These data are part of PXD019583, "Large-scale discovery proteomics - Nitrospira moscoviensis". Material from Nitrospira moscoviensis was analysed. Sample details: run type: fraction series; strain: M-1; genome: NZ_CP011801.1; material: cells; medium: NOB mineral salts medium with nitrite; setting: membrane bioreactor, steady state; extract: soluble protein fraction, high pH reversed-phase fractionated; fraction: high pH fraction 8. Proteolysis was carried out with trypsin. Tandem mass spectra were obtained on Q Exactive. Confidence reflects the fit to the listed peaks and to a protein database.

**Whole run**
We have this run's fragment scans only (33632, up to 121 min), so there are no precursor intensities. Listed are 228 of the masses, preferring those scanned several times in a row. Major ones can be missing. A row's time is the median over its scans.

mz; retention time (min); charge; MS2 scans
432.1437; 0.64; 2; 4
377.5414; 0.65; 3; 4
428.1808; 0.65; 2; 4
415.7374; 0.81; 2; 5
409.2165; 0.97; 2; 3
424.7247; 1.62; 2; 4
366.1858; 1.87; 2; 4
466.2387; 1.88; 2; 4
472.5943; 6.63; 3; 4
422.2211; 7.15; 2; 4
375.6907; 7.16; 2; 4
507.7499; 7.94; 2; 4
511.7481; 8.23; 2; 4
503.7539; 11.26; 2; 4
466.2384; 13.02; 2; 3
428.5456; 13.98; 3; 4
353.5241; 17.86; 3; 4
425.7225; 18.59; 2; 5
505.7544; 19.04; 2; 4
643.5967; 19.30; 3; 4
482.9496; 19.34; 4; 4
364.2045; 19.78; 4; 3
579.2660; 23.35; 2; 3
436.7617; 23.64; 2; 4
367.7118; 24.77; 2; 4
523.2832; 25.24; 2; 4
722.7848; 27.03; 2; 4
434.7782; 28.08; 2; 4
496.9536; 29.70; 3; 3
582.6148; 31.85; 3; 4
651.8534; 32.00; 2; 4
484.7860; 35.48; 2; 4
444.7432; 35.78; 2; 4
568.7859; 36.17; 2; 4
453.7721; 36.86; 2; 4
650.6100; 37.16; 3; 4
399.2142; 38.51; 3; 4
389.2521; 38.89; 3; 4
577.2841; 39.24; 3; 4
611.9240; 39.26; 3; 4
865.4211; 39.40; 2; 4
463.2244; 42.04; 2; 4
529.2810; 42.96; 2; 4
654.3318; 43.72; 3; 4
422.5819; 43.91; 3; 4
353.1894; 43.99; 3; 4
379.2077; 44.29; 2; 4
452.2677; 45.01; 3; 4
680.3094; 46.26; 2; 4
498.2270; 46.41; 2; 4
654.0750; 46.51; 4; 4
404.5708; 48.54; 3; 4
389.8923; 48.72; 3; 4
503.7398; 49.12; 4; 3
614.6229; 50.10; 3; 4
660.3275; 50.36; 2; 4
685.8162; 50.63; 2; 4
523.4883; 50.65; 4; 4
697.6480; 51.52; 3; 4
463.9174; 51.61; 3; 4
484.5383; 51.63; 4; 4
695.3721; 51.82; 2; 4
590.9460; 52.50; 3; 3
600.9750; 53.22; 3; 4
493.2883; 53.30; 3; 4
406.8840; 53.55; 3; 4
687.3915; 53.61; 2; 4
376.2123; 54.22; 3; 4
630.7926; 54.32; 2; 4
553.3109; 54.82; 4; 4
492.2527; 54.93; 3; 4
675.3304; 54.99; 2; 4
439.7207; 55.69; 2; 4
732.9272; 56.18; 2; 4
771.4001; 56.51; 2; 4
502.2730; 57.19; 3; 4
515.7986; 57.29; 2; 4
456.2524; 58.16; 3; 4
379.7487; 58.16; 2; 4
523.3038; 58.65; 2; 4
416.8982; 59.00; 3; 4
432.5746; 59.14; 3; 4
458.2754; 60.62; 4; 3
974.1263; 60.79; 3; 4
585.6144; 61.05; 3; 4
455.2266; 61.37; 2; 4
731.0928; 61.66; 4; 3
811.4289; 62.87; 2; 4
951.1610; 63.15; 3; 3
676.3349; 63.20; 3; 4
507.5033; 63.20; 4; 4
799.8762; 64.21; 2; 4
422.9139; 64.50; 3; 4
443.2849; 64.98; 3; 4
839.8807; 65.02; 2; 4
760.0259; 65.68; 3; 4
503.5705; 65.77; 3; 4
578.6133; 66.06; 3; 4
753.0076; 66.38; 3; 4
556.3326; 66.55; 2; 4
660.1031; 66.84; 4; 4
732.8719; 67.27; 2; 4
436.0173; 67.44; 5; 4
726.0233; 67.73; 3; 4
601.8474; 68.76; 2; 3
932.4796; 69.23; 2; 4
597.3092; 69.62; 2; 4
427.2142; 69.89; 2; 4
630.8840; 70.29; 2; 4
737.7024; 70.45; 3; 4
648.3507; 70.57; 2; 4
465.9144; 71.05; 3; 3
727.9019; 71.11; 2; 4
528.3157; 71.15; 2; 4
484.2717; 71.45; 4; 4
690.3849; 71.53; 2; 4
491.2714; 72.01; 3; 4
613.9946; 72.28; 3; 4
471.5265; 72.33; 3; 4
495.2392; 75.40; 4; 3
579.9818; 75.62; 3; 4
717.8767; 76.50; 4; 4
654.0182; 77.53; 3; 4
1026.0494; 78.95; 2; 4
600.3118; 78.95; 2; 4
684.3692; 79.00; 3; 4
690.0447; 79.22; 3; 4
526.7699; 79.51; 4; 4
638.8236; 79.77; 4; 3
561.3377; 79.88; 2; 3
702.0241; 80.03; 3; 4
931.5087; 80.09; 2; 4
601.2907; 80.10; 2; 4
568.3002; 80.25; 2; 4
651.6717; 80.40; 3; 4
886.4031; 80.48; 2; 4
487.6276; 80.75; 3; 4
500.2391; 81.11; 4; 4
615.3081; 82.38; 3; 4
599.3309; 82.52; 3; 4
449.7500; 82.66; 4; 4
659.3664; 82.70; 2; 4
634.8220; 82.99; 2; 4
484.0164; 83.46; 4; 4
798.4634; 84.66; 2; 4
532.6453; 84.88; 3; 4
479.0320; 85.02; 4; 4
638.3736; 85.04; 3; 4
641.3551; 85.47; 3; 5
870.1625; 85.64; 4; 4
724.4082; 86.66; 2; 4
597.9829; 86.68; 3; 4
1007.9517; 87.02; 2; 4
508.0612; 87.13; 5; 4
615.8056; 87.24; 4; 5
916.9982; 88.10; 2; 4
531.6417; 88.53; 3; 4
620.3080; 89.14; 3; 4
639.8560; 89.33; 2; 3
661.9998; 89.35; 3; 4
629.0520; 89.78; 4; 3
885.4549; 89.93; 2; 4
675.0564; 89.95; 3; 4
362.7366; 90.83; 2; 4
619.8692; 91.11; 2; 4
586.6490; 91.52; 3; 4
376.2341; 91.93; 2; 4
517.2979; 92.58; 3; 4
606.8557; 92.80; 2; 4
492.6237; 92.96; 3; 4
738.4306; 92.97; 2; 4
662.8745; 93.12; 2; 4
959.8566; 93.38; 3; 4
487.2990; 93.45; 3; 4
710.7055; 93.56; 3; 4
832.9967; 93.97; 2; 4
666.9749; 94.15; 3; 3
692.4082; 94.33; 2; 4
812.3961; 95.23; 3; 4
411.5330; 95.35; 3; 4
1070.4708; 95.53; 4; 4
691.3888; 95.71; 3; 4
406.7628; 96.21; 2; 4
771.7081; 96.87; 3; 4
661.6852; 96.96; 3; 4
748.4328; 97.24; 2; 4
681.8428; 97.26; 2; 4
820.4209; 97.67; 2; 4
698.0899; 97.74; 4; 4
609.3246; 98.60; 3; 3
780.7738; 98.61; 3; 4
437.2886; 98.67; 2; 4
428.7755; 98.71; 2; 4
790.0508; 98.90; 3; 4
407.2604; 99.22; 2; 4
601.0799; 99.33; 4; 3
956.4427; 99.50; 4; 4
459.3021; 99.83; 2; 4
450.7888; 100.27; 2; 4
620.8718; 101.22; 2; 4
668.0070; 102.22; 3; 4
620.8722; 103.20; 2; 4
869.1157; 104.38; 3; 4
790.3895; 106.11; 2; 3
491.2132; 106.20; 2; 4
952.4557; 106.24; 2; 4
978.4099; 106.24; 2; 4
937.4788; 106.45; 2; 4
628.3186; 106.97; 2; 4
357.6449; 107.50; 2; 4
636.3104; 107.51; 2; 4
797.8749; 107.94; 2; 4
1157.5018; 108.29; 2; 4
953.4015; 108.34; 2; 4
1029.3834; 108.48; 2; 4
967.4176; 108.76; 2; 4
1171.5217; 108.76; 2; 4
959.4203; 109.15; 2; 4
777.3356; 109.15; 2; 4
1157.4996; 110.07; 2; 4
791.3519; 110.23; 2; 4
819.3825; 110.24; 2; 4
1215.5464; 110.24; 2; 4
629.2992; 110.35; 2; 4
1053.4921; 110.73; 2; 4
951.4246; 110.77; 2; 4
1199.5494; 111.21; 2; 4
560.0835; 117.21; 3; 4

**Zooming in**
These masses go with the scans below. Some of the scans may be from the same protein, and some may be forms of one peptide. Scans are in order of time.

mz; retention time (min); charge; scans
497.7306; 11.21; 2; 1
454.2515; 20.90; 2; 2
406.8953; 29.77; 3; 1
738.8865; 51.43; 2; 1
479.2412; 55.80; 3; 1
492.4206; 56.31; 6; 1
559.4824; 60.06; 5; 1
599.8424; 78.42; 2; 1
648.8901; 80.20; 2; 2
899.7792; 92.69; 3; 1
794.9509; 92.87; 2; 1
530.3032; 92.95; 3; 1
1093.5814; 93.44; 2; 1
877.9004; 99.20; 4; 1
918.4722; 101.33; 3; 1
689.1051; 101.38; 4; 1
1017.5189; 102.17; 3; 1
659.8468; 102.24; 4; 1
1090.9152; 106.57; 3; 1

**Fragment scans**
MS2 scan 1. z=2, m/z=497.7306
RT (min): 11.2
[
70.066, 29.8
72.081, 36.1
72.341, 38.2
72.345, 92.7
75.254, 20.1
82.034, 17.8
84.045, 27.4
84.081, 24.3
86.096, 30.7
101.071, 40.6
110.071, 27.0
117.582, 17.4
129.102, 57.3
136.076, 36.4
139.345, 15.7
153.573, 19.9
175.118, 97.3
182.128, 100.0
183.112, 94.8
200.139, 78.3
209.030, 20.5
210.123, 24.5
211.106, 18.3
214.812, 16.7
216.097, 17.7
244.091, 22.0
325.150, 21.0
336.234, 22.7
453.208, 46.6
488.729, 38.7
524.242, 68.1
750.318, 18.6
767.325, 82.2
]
Sequence: QVNEAYDR [high, 99%]
Protein: Alcohol dehydrogenase, NADP-dependent (adhC, A0A0K2GIJ3)
Identified fragments: imm V at 72.081; imm E-H2O at 84.045; a1 at 101.071; imm Y at 136.076; y1 at 175.118; a2 at 200.139; b2-H2O at 210.123; b2-NH3 at 211.106; int NE-CO at 216.097; int NE at 244.091; b3-NH3 at 325.150; y3 at 453.208; prec-H2O++ at 488.729; y4 at 524.242; y6-NH3 at 750.318; y6 at 767.325

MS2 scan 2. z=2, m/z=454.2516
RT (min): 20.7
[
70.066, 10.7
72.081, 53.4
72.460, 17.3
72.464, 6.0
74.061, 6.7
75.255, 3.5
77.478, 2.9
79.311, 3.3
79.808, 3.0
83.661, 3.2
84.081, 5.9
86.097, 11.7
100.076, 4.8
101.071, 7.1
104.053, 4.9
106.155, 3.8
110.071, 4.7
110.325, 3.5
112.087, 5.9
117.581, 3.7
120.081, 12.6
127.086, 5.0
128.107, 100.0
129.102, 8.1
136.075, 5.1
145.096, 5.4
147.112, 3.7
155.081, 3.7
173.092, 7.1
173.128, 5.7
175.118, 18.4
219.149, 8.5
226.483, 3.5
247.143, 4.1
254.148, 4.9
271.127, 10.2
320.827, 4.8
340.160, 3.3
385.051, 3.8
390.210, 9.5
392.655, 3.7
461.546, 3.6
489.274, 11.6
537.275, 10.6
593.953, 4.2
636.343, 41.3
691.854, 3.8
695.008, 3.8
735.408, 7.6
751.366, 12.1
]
Sequence: ATVFVQSR [high, 99%]
Protein: Tryptophan--tRNA ligase (trpS, A0A0K2GHJ2)
Identified fragments: imm V at 72.081; imm T at 74.061; imm Q at 101.071; imm R-NH3 at 112.087; imm F at 120.081; a2 at 145.096; b2-H2O at 155.081; b2 at 173.092; y1 at 175.118; b3-H2O at 254.148; y3 at 390.210; y4 at 489.274; y5 at 636.343; y6 at 735.408

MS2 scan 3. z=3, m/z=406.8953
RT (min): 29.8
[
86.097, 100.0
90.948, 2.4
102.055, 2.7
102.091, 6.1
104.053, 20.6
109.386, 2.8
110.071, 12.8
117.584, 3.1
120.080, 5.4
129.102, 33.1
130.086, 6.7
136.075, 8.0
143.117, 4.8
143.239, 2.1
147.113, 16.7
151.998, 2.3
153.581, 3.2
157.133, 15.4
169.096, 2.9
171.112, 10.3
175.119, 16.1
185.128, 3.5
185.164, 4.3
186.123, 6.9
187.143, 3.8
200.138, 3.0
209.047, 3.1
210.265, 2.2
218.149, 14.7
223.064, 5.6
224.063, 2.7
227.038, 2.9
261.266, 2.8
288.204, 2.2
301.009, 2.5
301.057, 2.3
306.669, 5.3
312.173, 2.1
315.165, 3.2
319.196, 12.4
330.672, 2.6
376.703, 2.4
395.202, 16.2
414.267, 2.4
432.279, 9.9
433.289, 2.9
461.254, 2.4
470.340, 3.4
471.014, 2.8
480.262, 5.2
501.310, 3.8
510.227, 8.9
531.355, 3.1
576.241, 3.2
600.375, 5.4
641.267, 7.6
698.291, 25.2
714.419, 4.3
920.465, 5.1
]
Sequence: LGKEEMVLTAK [high, 99%]
Protein: DNA-binding response regulator in two-component regulatory system with PhoR (Or CreC) (phoB, A0A0K2G852)
Identified fragments: imm L/I at 86.097; imm E at 102.055; imm M at 104.053; y1-H2O at 129.102; y1-NH3 at 130.086; a2 at 143.117; y1 at 147.113; b2 at 171.112; int GK at 186.123; y2-H2O at 200.138; y2 at 218.149; int GKE at 315.165; y3 at 319.196; y4-H2O at 414.267; y4 at 432.279; y8 at 920.465

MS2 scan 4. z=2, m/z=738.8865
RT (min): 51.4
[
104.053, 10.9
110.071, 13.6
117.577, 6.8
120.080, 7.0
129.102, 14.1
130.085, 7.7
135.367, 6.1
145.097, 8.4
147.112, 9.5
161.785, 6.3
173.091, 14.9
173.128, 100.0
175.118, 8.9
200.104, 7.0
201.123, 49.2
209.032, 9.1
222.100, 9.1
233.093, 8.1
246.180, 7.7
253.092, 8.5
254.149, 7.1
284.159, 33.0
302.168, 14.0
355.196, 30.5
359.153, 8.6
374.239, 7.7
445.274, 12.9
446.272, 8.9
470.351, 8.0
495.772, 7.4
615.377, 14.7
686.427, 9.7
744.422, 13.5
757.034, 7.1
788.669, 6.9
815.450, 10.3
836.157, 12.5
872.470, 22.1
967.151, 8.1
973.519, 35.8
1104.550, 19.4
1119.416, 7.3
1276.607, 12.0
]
Sequence: TVTAMTGAEGLAQVK [high, 99%]
Protein: DNA-binding response regulator in two-component regulatory system with PhoR (Or CreC) (phoB, A0A0K2G852)
Identified fragments: imm M at 104.053; y1-H2O at 129.102; y1-NH3 at 130.085; int TA-CO at 145.097; y1 at 147.112; int TA at 173.091; a2 at 173.128; b2 at 201.123; int MT at 233.093; y2 at 246.180; b3-H2O at 284.159; b3 at 302.168; b4-H2O at 355.196; int TGAE at 359.153; y3 at 374.239; y4 at 445.274; y6 at 615.377; y7 at 744.422; y8 at 815.450; y9 at 872.470; y10 at 973.519; y11 at 1104.550

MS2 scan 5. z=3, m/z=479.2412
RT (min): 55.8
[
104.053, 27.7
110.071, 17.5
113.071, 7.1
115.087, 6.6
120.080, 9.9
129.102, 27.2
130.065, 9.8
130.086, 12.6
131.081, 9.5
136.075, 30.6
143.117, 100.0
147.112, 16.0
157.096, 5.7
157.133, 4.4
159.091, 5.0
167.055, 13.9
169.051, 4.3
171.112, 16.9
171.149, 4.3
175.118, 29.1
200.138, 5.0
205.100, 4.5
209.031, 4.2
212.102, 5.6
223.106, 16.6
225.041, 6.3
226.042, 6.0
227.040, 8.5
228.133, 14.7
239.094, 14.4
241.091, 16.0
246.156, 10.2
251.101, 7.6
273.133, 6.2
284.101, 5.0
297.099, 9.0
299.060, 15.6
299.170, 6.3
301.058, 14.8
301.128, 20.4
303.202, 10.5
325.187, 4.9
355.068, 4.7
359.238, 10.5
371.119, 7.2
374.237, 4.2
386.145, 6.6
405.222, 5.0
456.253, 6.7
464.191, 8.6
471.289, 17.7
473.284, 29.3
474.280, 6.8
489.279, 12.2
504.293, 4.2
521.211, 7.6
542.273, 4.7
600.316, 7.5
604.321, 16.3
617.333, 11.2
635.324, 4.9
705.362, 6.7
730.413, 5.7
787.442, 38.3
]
Sequence: YHYGPLTMNLAR [high, 99%]
Protein: DNA-binding response regulator in two-component regulatory system with PhoR (Or CreC) (phoB, A0A0K2G852)
Identified fragments: imm M at 104.053; imm H at 110.071; imm Y at 136.075; y1 at 175.118; y2 at 246.156; a2 at 273.133; int NLA at 299.170; b2 at 301.128; y3 at 359.238; y4-NH3 at 456.253; b3 at 464.191; y4 at 473.284; b4 at 521.211; y5 at 604.321; y6 at 705.362

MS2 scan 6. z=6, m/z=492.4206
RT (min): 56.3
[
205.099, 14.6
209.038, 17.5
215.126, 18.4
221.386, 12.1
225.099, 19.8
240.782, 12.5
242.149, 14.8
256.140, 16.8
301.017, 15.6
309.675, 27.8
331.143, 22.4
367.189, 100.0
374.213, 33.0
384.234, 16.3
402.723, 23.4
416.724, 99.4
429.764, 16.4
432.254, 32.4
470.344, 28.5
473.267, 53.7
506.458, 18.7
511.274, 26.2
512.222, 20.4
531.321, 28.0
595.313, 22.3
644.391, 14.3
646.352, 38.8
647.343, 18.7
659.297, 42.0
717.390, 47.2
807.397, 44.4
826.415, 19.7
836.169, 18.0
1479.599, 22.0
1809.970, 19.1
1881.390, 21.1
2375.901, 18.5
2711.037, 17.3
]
Sequence: RAVGPHDVLIVISHC(+57.02)GIC(+57.02)HSDIHQAR with an M+2 precursor [fairly high, 90%]
Protein: Alcohol dehydrogenase, NADP-dependent (adhC, A0A0K2GIJ3)
Identified fragments: y4++ at 256.140; b6++ at 309.675; int C(+57.02)GI at 331.143; b7++ at 367.189; y3 at 374.213; b4 at 384.234; b8++ at 416.724; b9++ at 473.267; y4 at 511.274; y7 at 826.415

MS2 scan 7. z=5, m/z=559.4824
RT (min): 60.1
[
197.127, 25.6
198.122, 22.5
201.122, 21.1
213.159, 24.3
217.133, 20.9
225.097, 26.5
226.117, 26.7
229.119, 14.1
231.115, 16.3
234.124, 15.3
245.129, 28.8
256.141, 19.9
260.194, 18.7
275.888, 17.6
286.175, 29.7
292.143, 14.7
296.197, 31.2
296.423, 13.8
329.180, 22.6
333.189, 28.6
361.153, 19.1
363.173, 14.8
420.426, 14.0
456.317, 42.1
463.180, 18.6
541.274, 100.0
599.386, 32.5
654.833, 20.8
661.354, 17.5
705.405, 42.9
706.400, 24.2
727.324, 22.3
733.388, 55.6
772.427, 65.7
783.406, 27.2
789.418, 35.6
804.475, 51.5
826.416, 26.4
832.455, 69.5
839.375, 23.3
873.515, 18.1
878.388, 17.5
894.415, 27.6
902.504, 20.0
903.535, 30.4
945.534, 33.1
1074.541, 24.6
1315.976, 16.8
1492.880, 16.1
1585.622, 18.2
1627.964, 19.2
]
Sequence: AVGPHDVLIVISHC(+57.02)GIC(+57.02)HSDIHQAR with an M+2 precursor [fairly high, 90%]
Protein: Alcohol dehydrogenase, NADP-dependent (adhC, A0A0K2GIJ3)
Identified fragments: y4++ at 256.141; y12++ at 727.324; b8 at 789.418; y7 at 826.416; y14++ at 839.375; b9 at 902.504

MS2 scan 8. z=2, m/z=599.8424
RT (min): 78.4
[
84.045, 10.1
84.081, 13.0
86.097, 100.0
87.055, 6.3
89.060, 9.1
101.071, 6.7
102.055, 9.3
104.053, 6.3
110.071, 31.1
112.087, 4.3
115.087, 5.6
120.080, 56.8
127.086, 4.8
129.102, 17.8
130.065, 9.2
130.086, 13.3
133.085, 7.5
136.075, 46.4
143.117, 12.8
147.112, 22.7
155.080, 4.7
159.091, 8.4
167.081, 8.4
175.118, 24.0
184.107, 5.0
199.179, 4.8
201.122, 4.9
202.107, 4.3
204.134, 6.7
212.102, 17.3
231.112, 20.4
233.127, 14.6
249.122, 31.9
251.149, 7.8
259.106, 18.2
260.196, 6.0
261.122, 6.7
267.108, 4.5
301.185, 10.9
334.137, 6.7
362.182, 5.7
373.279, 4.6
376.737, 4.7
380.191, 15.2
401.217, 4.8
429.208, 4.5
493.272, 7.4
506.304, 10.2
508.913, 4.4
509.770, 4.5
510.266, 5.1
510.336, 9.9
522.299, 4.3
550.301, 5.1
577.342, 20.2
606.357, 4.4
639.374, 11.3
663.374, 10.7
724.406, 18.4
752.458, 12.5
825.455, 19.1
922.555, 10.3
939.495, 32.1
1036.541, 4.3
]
Sequence: EFGLLEHLLK [high, 99%]
Protein: DNA-binding response regulator in two-component regulatory system with PhoR (Or CreC) (phoB, A0A0K2G852)
Identified fragments: imm E-H2O at 84.045; imm K-NH3 at 84.081; imm L/I at 86.097; a1 at 102.055; imm H at 110.071; imm F at 120.080; y1-H2O at 129.102; y1-NH3 at 130.086; y1 at 147.112; a2 at 249.122; int HL at 251.149; b2-H2O at 259.106; y2 at 260.196; int EH at 267.108; b3 at 334.137; int LEH-H2O at 362.182; y3 at 373.279; y6++ at 376.737; int LEH at 380.191; b4-H2O at 429.208; int LLEH at 493.272; y4 at 510.336; y5 at 639.374; y6 at 752.458; y8 at 922.555; b8 at 939.495
Probably mixed in: YPNTFAALFR/2 at m/z 600.31, with y1 at 175.118; b2 at 261.122; y4 at 506.304; y5 at 577.342; y6 at 724.406; y7 at 825.455

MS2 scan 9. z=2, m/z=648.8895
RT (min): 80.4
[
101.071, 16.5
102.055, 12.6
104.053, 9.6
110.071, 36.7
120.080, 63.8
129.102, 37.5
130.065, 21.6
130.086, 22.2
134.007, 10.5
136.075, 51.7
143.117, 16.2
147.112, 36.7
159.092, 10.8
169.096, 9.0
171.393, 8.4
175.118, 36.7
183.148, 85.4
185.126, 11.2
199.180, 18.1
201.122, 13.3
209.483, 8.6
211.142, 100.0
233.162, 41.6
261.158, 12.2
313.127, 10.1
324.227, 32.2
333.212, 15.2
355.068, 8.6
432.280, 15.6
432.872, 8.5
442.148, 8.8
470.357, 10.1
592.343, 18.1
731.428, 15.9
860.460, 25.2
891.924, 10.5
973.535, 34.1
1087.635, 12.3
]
Sequence: LPLLEDAIVSVK [high, 99%]
Protein: DNA-binding response regulator in two-component regulatory system with PhoR (Or CreC) (phoB, A0A0K2G852)
Identified fragments: imm E at 102.055; y1-H2O at 129.102; y1-NH3 at 130.086; y1 at 147.112; a2 at 183.148; b2 at 211.142; b3 at 324.227; y3 at 333.212; y4 at 432.280; y11++ at 592.343; y7 at 731.428

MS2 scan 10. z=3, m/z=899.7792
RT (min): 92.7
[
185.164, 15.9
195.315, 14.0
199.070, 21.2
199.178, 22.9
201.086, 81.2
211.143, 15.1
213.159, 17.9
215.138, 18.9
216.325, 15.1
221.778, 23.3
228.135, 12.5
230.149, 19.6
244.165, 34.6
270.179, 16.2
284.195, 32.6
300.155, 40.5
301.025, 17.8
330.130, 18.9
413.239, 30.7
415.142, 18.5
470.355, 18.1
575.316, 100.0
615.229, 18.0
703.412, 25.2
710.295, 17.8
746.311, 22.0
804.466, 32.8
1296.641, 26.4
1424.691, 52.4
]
Sequence: AEESDTIIGLELGADDYVTKPFSPK with an M+2 precursor [fairly high, 90%]
Protein: DNA-binding response regulator in two-component regulatory system with PhoR (Or CreC) (phoB, A0A0K2G852)
Identified fragments: b2 at 201.086; int TI at 215.138; int TK at 230.149; y2 at 244.165; int IIG at 284.195; int GLE at 300.155; b3 at 330.130; int IGLE at 413.239; y5 at 575.316; b6-H2O at 615.229; y6 at 703.412; b7 at 746.311; y7 at 804.466; y11 at 1296.641; y13 at 1424.691

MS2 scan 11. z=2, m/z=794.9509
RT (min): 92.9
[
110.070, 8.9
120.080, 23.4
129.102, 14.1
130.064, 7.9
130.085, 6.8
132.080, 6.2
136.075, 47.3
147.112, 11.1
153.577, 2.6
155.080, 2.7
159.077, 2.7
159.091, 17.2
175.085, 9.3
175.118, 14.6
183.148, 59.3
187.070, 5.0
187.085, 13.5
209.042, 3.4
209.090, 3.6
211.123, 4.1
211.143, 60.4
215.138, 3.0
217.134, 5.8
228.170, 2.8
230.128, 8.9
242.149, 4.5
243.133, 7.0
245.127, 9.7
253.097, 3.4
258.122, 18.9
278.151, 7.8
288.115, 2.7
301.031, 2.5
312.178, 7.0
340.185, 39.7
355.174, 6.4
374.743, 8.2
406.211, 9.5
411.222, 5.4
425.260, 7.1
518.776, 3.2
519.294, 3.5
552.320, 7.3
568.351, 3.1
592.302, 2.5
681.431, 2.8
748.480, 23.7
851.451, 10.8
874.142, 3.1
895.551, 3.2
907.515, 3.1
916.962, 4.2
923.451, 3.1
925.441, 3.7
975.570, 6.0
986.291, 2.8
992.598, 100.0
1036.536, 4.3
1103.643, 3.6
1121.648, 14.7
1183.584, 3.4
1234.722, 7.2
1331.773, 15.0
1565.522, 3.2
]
Sequence: AWPLEPFPLILHR [high, 99%]
Protein: Alcohol dehydrogenase, NADP-dependent (adhC, A0A0K2GIJ3)
Identified fragments: imm H at 110.070; imm F at 120.080; imm W at 159.091; y1 at 175.118; int PL-CO at 183.148; int PL at 211.143; int LE-CO at 215.138; int PF-CO at 217.134; a2 at 230.128; int LE at 243.133; int PF at 245.127; b2 at 258.122; y2 at 312.178; int PLE at 340.185; b3 at 355.174; y6++ at 374.743; y3 at 425.260; y9-H2O++ at 552.320; int PFPLI at 568.351; int PFPLIL at 681.431; y6 at 748.480; y7 at 895.551; y8-NH3 at 975.570; y8 at 992.598; y9 at 1121.648; y10 at 1234.722; y11 at 1331.773

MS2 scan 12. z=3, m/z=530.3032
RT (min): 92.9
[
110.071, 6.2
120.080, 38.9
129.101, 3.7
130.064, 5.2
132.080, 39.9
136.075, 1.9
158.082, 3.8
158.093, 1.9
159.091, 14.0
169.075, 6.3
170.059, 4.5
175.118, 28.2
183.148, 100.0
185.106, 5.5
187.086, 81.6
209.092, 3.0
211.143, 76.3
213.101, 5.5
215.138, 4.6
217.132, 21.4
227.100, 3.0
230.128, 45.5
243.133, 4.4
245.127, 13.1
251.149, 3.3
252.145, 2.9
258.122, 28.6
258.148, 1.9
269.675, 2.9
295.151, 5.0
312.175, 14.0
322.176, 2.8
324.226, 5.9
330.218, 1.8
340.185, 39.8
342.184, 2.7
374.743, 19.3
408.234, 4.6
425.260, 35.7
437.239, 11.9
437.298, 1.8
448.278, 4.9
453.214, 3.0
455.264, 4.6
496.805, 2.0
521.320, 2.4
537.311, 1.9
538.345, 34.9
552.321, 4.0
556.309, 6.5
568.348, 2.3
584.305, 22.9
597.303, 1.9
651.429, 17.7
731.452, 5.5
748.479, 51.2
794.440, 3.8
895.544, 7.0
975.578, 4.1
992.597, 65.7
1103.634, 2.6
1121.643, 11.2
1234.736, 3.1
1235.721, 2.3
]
The same neutral mass as scan 11, in a different charge state and at about the same time. The peaks in common include scan 11's y2, y3, y6, y6++, y7, y8, y9 and y10.
Sequence: AWPLEPFPLILHR [high, 98%]
Protein: Alcohol dehydrogenase, NADP-dependent (adhC, A0A0K2GIJ3)
Identified fragments: imm H at 110.071; imm F at 120.080; y1-NH3 at 158.093; imm W at 159.091; y1 at 175.118; int PL-CO at 183.148; int EP-H2O at 209.092; int PL at 211.143; int LE-CO at 215.138; int PF-CO at 217.132; int EP at 227.100; a2 at 230.128; int LE at 243.133; int PF at 245.127; int LH at 251.149; b2 at 258.122; y4++ at 269.675; y2-NH3 at 295.151; y2 at 312.175; int PLE-H2O at 322.176; int PLI at 324.226; int PLE at 340.185; y6++ at 374.743; y3-NH3 at 408.234; y3 at 425.260; int PLEP at 437.239; y7++ at 448.278; int PFPL at 455.264; y8++ at 496.805; y4-NH3 at 521.320; y4 at 538.345; y9-H2O++ at 552.321; int PFPLI at 568.348; int PLEPF at 584.305; b5 at 597.303; y5 at 651.429; y6-NH3 at 731.452; y6 at 748.479; y7 at 895.544; y8-NH3 at 975.578; y8 at 992.597; y9-H2O at 1103.634; y9 at 1121.643; y10 at 1234.736

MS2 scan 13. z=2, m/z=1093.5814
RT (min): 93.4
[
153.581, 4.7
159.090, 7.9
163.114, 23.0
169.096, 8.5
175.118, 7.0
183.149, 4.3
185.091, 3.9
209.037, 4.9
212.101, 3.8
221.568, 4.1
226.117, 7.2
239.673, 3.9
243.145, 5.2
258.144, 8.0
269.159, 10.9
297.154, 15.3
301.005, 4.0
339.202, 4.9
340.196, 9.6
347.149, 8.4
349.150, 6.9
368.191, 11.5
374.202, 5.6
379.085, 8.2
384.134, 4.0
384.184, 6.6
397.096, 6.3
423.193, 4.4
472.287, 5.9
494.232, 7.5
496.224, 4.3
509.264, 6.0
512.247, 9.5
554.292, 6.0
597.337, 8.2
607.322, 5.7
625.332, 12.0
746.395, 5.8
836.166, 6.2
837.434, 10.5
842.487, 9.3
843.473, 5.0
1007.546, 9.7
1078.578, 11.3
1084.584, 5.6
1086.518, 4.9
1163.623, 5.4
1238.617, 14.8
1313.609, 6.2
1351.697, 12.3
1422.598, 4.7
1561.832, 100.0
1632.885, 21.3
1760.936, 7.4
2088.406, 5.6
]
Sequence: GLSPAGAAPLLC(+57.02)AGITTYSPLR [high, 99%]
Protein: Alcohol dehydrogenase, NADP-dependent (adhC, A0A0K2GIJ3)
Identified fragments: int PA at 169.096; y1 at 175.118; int SP at 185.091; int PAG at 226.117; b3 at 258.144; int PAGA at 297.154; int PAGAA at 368.191; y4 at 472.287; b7 at 554.292; a8 at 597.337; b8-H2O at 607.322; b8 at 625.332; y7 at 837.434; y9 at 1007.546; y10 at 1078.578; prec-H2O++ at 1084.584; y11 at 1238.617; y12 at 1351.697; y14 at 1561.832; y15 at 1632.885; y17 at 1760.936

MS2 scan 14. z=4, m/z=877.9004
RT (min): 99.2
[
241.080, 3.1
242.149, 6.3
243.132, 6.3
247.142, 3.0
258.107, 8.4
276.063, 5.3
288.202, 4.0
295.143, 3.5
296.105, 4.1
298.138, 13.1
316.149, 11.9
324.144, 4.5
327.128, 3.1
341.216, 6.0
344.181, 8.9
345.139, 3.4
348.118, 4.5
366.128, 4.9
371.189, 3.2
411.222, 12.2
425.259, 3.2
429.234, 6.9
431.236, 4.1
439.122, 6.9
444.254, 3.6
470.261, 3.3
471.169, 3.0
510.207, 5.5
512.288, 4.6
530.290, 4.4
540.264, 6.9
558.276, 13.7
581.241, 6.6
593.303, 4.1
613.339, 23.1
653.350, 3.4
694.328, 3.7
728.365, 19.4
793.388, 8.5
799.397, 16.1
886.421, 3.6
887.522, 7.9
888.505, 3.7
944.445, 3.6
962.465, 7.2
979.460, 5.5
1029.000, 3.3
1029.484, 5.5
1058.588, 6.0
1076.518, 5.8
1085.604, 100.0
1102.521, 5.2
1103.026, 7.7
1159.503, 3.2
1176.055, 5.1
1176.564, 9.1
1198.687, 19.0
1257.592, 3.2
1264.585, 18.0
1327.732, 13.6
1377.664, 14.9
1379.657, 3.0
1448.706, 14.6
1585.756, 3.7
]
Sequence: VLQESYDC(+57.02)YFFVADWHALSTNYADTSHIR [high, 99%]
Protein: Tryptophan--tRNA ligase (trpS, A0A0K2GHJ2)
Identified fragments: y2 at 288.202; int QES-H2O at 327.128; b3 at 341.216; int QES at 345.139; int SYD-H2O at 348.118; int SYD at 366.128; int LQE at 371.189; y3 at 425.259; b4 at 470.261; int C(+57.02)YF at 471.169; int ADWH at 510.207; y4 at 512.288; b5-NH3 at 540.264; y5 at 613.339; y6 at 728.365; y14++ at 793.388; y7 at 799.397; y15++ at 886.421; y8-H2O at 944.445; y8 at 962.465; y17++ at 979.460; y18++ at 1029.000; y9 at 1076.518; y19++ at 1102.521; y19++ isotope at 1103.026; y20++ at 1176.055; y20++ isotope at 1176.564; y21++ at 1257.592; y11 at 1264.585; y12 at 1377.664; y13 at 1448.706; y14 at 1585.756
Probably mixed in: DVTLELPTPFIVAQGR/2 at m/z 878.48, with b3 at 316.149; b4 at 429.234; y4 at 431.236; b5 at 558.276; y10 at 1085.604; y11 at 1198.687; y12 at 1327.732

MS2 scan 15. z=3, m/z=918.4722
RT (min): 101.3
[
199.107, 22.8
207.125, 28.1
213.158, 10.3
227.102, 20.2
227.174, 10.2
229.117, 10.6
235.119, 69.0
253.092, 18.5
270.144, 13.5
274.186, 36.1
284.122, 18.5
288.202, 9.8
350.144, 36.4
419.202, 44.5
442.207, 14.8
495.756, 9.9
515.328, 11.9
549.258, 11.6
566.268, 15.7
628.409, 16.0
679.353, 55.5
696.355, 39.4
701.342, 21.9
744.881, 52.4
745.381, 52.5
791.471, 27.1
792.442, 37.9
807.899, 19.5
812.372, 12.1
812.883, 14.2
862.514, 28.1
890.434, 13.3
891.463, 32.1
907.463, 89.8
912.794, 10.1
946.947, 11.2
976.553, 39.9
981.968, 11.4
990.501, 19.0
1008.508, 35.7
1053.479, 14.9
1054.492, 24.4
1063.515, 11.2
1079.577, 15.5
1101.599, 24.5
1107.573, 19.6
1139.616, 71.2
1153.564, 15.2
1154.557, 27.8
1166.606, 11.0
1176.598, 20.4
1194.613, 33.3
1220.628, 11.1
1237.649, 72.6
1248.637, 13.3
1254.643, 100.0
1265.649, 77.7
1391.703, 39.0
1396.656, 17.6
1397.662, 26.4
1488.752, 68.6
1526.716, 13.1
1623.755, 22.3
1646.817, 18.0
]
Sequence: RFDFILDTVSAPHDYNAYLNLLR [high, 99%]
Protein: Alcohol dehydrogenase, NADP-dependent (adhC, A0A0K2GIJ3)
Identified fragments: int PH-CO at 207.125; int IL at 227.174; int LD at 229.117; int PH at 235.119; int HD at 253.092; y2 at 288.202; int PHD at 350.144; b3 at 419.202; b8-H2O++ at 495.756; y4 at 515.328; b4 at 566.268; y5 at 628.409; b5 at 679.353; y11++ at 696.355; y12++ at 744.881; y12++ isotope at 745.381; y6 at 791.471; b6 at 792.442; b14++ at 807.899; y7 at 862.514; b7-NH3 at 890.434; b7 at 907.463; prec-NH3+++ at 912.794; y8 at 976.553; b17++ at 981.968; b8-H2O at 990.501; b8 at 1008.508; b18-H2O++ at 1054.492; b9 at 1107.573; y9 at 1139.616; b10-H2O at 1176.598; b10 at 1194.613; a11 at 1237.649; y10 at 1254.643; b11 at 1265.649; y11 at 1391.703; y12 at 1488.752; y14 at 1646.817

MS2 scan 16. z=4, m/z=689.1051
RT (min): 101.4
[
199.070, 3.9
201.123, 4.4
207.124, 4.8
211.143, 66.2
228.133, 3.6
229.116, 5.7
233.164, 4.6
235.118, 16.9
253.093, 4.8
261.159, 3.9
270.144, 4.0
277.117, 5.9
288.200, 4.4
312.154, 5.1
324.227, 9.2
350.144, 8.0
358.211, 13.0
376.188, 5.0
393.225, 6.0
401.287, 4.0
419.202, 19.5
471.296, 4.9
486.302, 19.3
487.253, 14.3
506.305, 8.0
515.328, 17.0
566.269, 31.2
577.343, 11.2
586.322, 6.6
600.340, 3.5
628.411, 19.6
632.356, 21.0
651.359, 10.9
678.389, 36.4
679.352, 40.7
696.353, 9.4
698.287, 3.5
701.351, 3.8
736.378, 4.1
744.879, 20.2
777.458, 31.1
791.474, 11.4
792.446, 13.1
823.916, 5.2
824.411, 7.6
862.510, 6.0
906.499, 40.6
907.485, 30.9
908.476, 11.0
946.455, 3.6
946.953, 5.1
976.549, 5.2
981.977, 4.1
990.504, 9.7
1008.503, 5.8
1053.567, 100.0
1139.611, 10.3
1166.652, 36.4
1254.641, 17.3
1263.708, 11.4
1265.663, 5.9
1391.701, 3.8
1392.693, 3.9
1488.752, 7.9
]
The same neutral mass as scan 15, in a different charge state and at about the same time. The peaks in common include that scan's y7, y8, y9, y10, y11, y11++, y12 and y12++.
Sequence: RFDFILDTVSAPHDYNAYLNLLR [high, 99%]
Protein: Alcohol dehydrogenase, NADP-dependent (adhC, A0A0K2GIJ3)
Identified fragments: y2 at 288.200; int PHD at 350.144; int DFI at 376.188; y3 at 401.287; b3 at 419.202; y4 at 515.328; b4 at 566.269; y5 at 628.411; a5 at 651.359; b5 at 679.352; y11++ at 696.353; int PHDYNA at 698.287; y12++ at 744.879; y6 at 791.474; y14++ at 823.916; y14++ isotope at 824.411; y7 at 862.510; b16++ at 946.455; b16++ isotope at 946.953; y8 at 976.549; b8-H2O at 990.504; b8 at 1008.503; y9 at 1139.611; y10 at 1254.641; y11 at 1391.701; y11 isotope at 1392.693; y12 at 1488.752

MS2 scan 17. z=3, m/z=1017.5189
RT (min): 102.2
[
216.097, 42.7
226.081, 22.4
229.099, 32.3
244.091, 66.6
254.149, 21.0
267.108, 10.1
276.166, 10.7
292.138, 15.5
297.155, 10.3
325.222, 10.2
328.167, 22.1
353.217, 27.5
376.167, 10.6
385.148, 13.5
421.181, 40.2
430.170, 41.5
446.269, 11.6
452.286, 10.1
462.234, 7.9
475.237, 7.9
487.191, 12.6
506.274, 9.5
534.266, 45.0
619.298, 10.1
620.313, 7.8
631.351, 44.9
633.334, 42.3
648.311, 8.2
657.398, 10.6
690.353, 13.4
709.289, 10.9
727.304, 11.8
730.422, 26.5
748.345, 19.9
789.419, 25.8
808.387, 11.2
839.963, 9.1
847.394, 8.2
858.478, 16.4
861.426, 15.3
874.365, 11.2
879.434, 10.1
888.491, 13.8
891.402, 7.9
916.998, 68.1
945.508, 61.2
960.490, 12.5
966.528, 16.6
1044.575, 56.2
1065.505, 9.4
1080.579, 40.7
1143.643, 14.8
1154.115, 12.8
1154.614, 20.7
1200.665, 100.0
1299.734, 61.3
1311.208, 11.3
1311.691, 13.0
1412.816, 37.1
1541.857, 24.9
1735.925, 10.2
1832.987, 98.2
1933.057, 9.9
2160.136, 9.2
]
Sequence: NEWGGSLFPMVPGHEIVGVVSQVGQAVTR [high, 99%]
Protein: Alcohol dehydrogenase, NADP-dependent (adhC, A0A0K2GIJ3)
Identified fragments: a2 at 216.097; b2-H2O at 226.081; int PM at 229.099; b2 at 244.091; int VPG at 254.149; int HE at 267.108; y2 at 276.166; int PGH at 292.138; int PMV at 328.167; int FPM at 376.167; int PGHE at 421.181; b3 at 430.170; y4 at 446.269; int FPMV at 475.237; b4 at 487.191; int PGHEI at 534.266; int PMVPGH at 619.298; y6 at 631.351; int PGHEIV at 633.334; b7-NH3 at 727.304; y7 at 730.422; y16++ at 839.963; y8 at 858.478; b8-NH3 at 874.365; b8 at 891.402; y18++ at 916.998; y9 at 945.508; y19++ at 966.528; y10 at 1044.575; y21++ at 1080.579; y11 at 1143.643; y22++ at 1154.115; y22++ isotope at 1154.614; y12 at 1200.665; y13 at 1299.734; y14 at 1412.816; y15 at 1541.857; y17 at 1735.925; y18 at 1832.987; y21 at 2160.136

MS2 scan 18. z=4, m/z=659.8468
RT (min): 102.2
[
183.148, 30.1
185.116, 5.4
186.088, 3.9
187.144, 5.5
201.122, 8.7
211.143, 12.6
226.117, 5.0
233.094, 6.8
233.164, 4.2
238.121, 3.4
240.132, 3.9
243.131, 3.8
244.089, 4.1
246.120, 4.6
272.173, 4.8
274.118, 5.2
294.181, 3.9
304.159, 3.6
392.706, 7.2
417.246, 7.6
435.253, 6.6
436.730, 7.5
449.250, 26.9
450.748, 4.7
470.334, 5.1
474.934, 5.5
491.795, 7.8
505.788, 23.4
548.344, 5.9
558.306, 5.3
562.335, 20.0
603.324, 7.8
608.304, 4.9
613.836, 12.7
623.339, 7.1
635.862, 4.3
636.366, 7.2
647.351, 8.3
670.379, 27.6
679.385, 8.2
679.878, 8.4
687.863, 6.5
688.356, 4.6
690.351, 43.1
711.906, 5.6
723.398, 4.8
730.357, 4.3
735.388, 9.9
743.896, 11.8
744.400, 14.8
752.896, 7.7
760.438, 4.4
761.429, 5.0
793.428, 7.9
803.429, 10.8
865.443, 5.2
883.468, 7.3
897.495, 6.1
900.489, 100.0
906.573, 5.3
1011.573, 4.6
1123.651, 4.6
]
Sequence: IPEHAVLHLLFSM(+15.99)MTPISWLER [fairly high, 90%]; alternatively IPEHAVLHLLFSMM(+15.99)TPISWLER [very low, 10%]
Too few site-determining ions to place the modification firmly.
Protein: Tryptophan--tRNA ligase (trpS, A0A0K2GHJ2)
Identified fragments (first sequence): a2 at 183.148; int IS at 201.122; b2 at 211.143; int MT at 233.094; int LE at 243.131; int SW-CO at 246.120; int SW at 274.118; y2 at 304.159; y3 at 417.246; b8++ at 449.250; y7++ at 450.748; b9++ at 505.788; b10++ at 562.335; y4 at 603.324; b11++ at 635.862; b6 at 647.351; b12-H2O++ at 670.379; b12++ at 679.385; y5 at 690.351; b13-H2O++ at 743.896; b13-H2O++ isotope at 744.400; b13++ at 752.896; b7 at 760.438; y6 at 803.429; y7-NH3 at 883.468; b8 at 897.495; y7 at 900.489; b10 at 1123.651

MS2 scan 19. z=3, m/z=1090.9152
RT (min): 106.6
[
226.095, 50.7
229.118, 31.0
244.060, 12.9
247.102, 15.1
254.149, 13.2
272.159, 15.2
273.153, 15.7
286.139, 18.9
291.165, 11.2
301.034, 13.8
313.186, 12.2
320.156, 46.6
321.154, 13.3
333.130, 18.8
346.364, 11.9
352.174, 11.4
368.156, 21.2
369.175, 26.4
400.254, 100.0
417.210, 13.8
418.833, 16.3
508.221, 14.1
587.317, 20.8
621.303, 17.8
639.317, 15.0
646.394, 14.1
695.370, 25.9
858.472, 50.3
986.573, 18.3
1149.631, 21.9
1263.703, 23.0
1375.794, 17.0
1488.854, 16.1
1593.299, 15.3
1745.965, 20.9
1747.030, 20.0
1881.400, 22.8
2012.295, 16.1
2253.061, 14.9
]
Sequence: DLGTYGFLGYPVLQAADILLYKPDFVPVGK with an M+1 precursor [fairly high, 85%]
Protein: Tryptophan--tRNA ligase (trpS, A0A0K2GHJ2)
Identified fragments: b2 at 229.118; int PVG at 254.149; int LGT at 272.159; b3 at 286.139; int LQA at 313.186; b4-H2O at 369.175; y4 at 400.254; int GYPV at 417.210; y6 at 646.394; y8 at 858.472; y9 at 986.573; y10 at 1149.631; y12 at 1375.794; y13 at 1488.854; y16 at 1745.965

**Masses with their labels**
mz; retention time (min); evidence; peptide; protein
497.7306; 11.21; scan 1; QVNEAYDR; adhC
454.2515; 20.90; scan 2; ATVFVQSR; trpS
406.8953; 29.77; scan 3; LGKEEMVLTAK; phoB
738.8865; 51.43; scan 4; TVTAMTGAEGLAQVK; phoB
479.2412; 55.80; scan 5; YHYGPLTMNLAR; phoB
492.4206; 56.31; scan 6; RAVGPHDVLIVISHC(+57.02)GIC(+57.02)HSDIHQAR with an M+2 precursor; adhC
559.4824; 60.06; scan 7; AVGPHDVLIVISHC(+57.02)GIC(+57.02)HSDIHQAR with an M+2 precursor; adhC
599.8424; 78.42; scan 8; EFGLLEHLLK; phoB
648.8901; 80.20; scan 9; LPLLEDAIVSVK; phoB
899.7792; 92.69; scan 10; AEESDTIIGLELGADDYVTKPFSPK with an M+2 precursor; phoB
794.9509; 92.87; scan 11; AWPLEPFPLILHR; adhC
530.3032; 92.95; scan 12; AWPLEPFPLILHR; adhC
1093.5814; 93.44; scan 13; GLSPAGAAPLLC(+57.02)AGITTYSPLR; adhC
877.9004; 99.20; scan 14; VLQESYDC(+57.02)YFFVADWHALSTNYADTSHIR; trpS
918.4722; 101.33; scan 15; RFDFILDTVSAPHDYNAYLNLLR; adhC
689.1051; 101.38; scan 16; RFDFILDTVSAPHDYNAYLNLLR; adhC
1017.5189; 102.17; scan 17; NEWGGSLFPMVPGHEIVGVVSQVGQAVTR; adhC
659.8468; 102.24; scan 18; IPEHAVLHLLFSM(+15.99)MTPISWLER (site uncertain); trpS
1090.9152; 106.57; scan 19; DLGTYGFLGYPVLQAADILLYKPDFVPVGK with an M+1 precursor; trpS

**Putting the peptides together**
- Scans 1, 6, 7, 11, 12, 13, 15, 16 and 17: 7 peptides of Alcohol dehydrogenase, NADP-dependent (adhC, A0A0K2GIJ3). These scans cover residues 24-78, 147-168, 237-259, 273-285 and 322-329 of its 347 residues.
- Scans 2, 14, 18 and 19: 4 peptides of Tryptophan--tRNA ligase (trpS, A0A0K2GHJ2). These scans cover residues 32-60, 80-109 and 124-153 of its 330 residues.
- Scans 3, 4, 5, 8, 9 and 10: 6 peptides of DNA-binding response regulator in two-component regulatory system with PhoR (Or CreC) (phoB, A0A0K2G852). These scans cover residues 33-47, 90-114, 138-149, 154-174 and 212-223 of its 236 residues.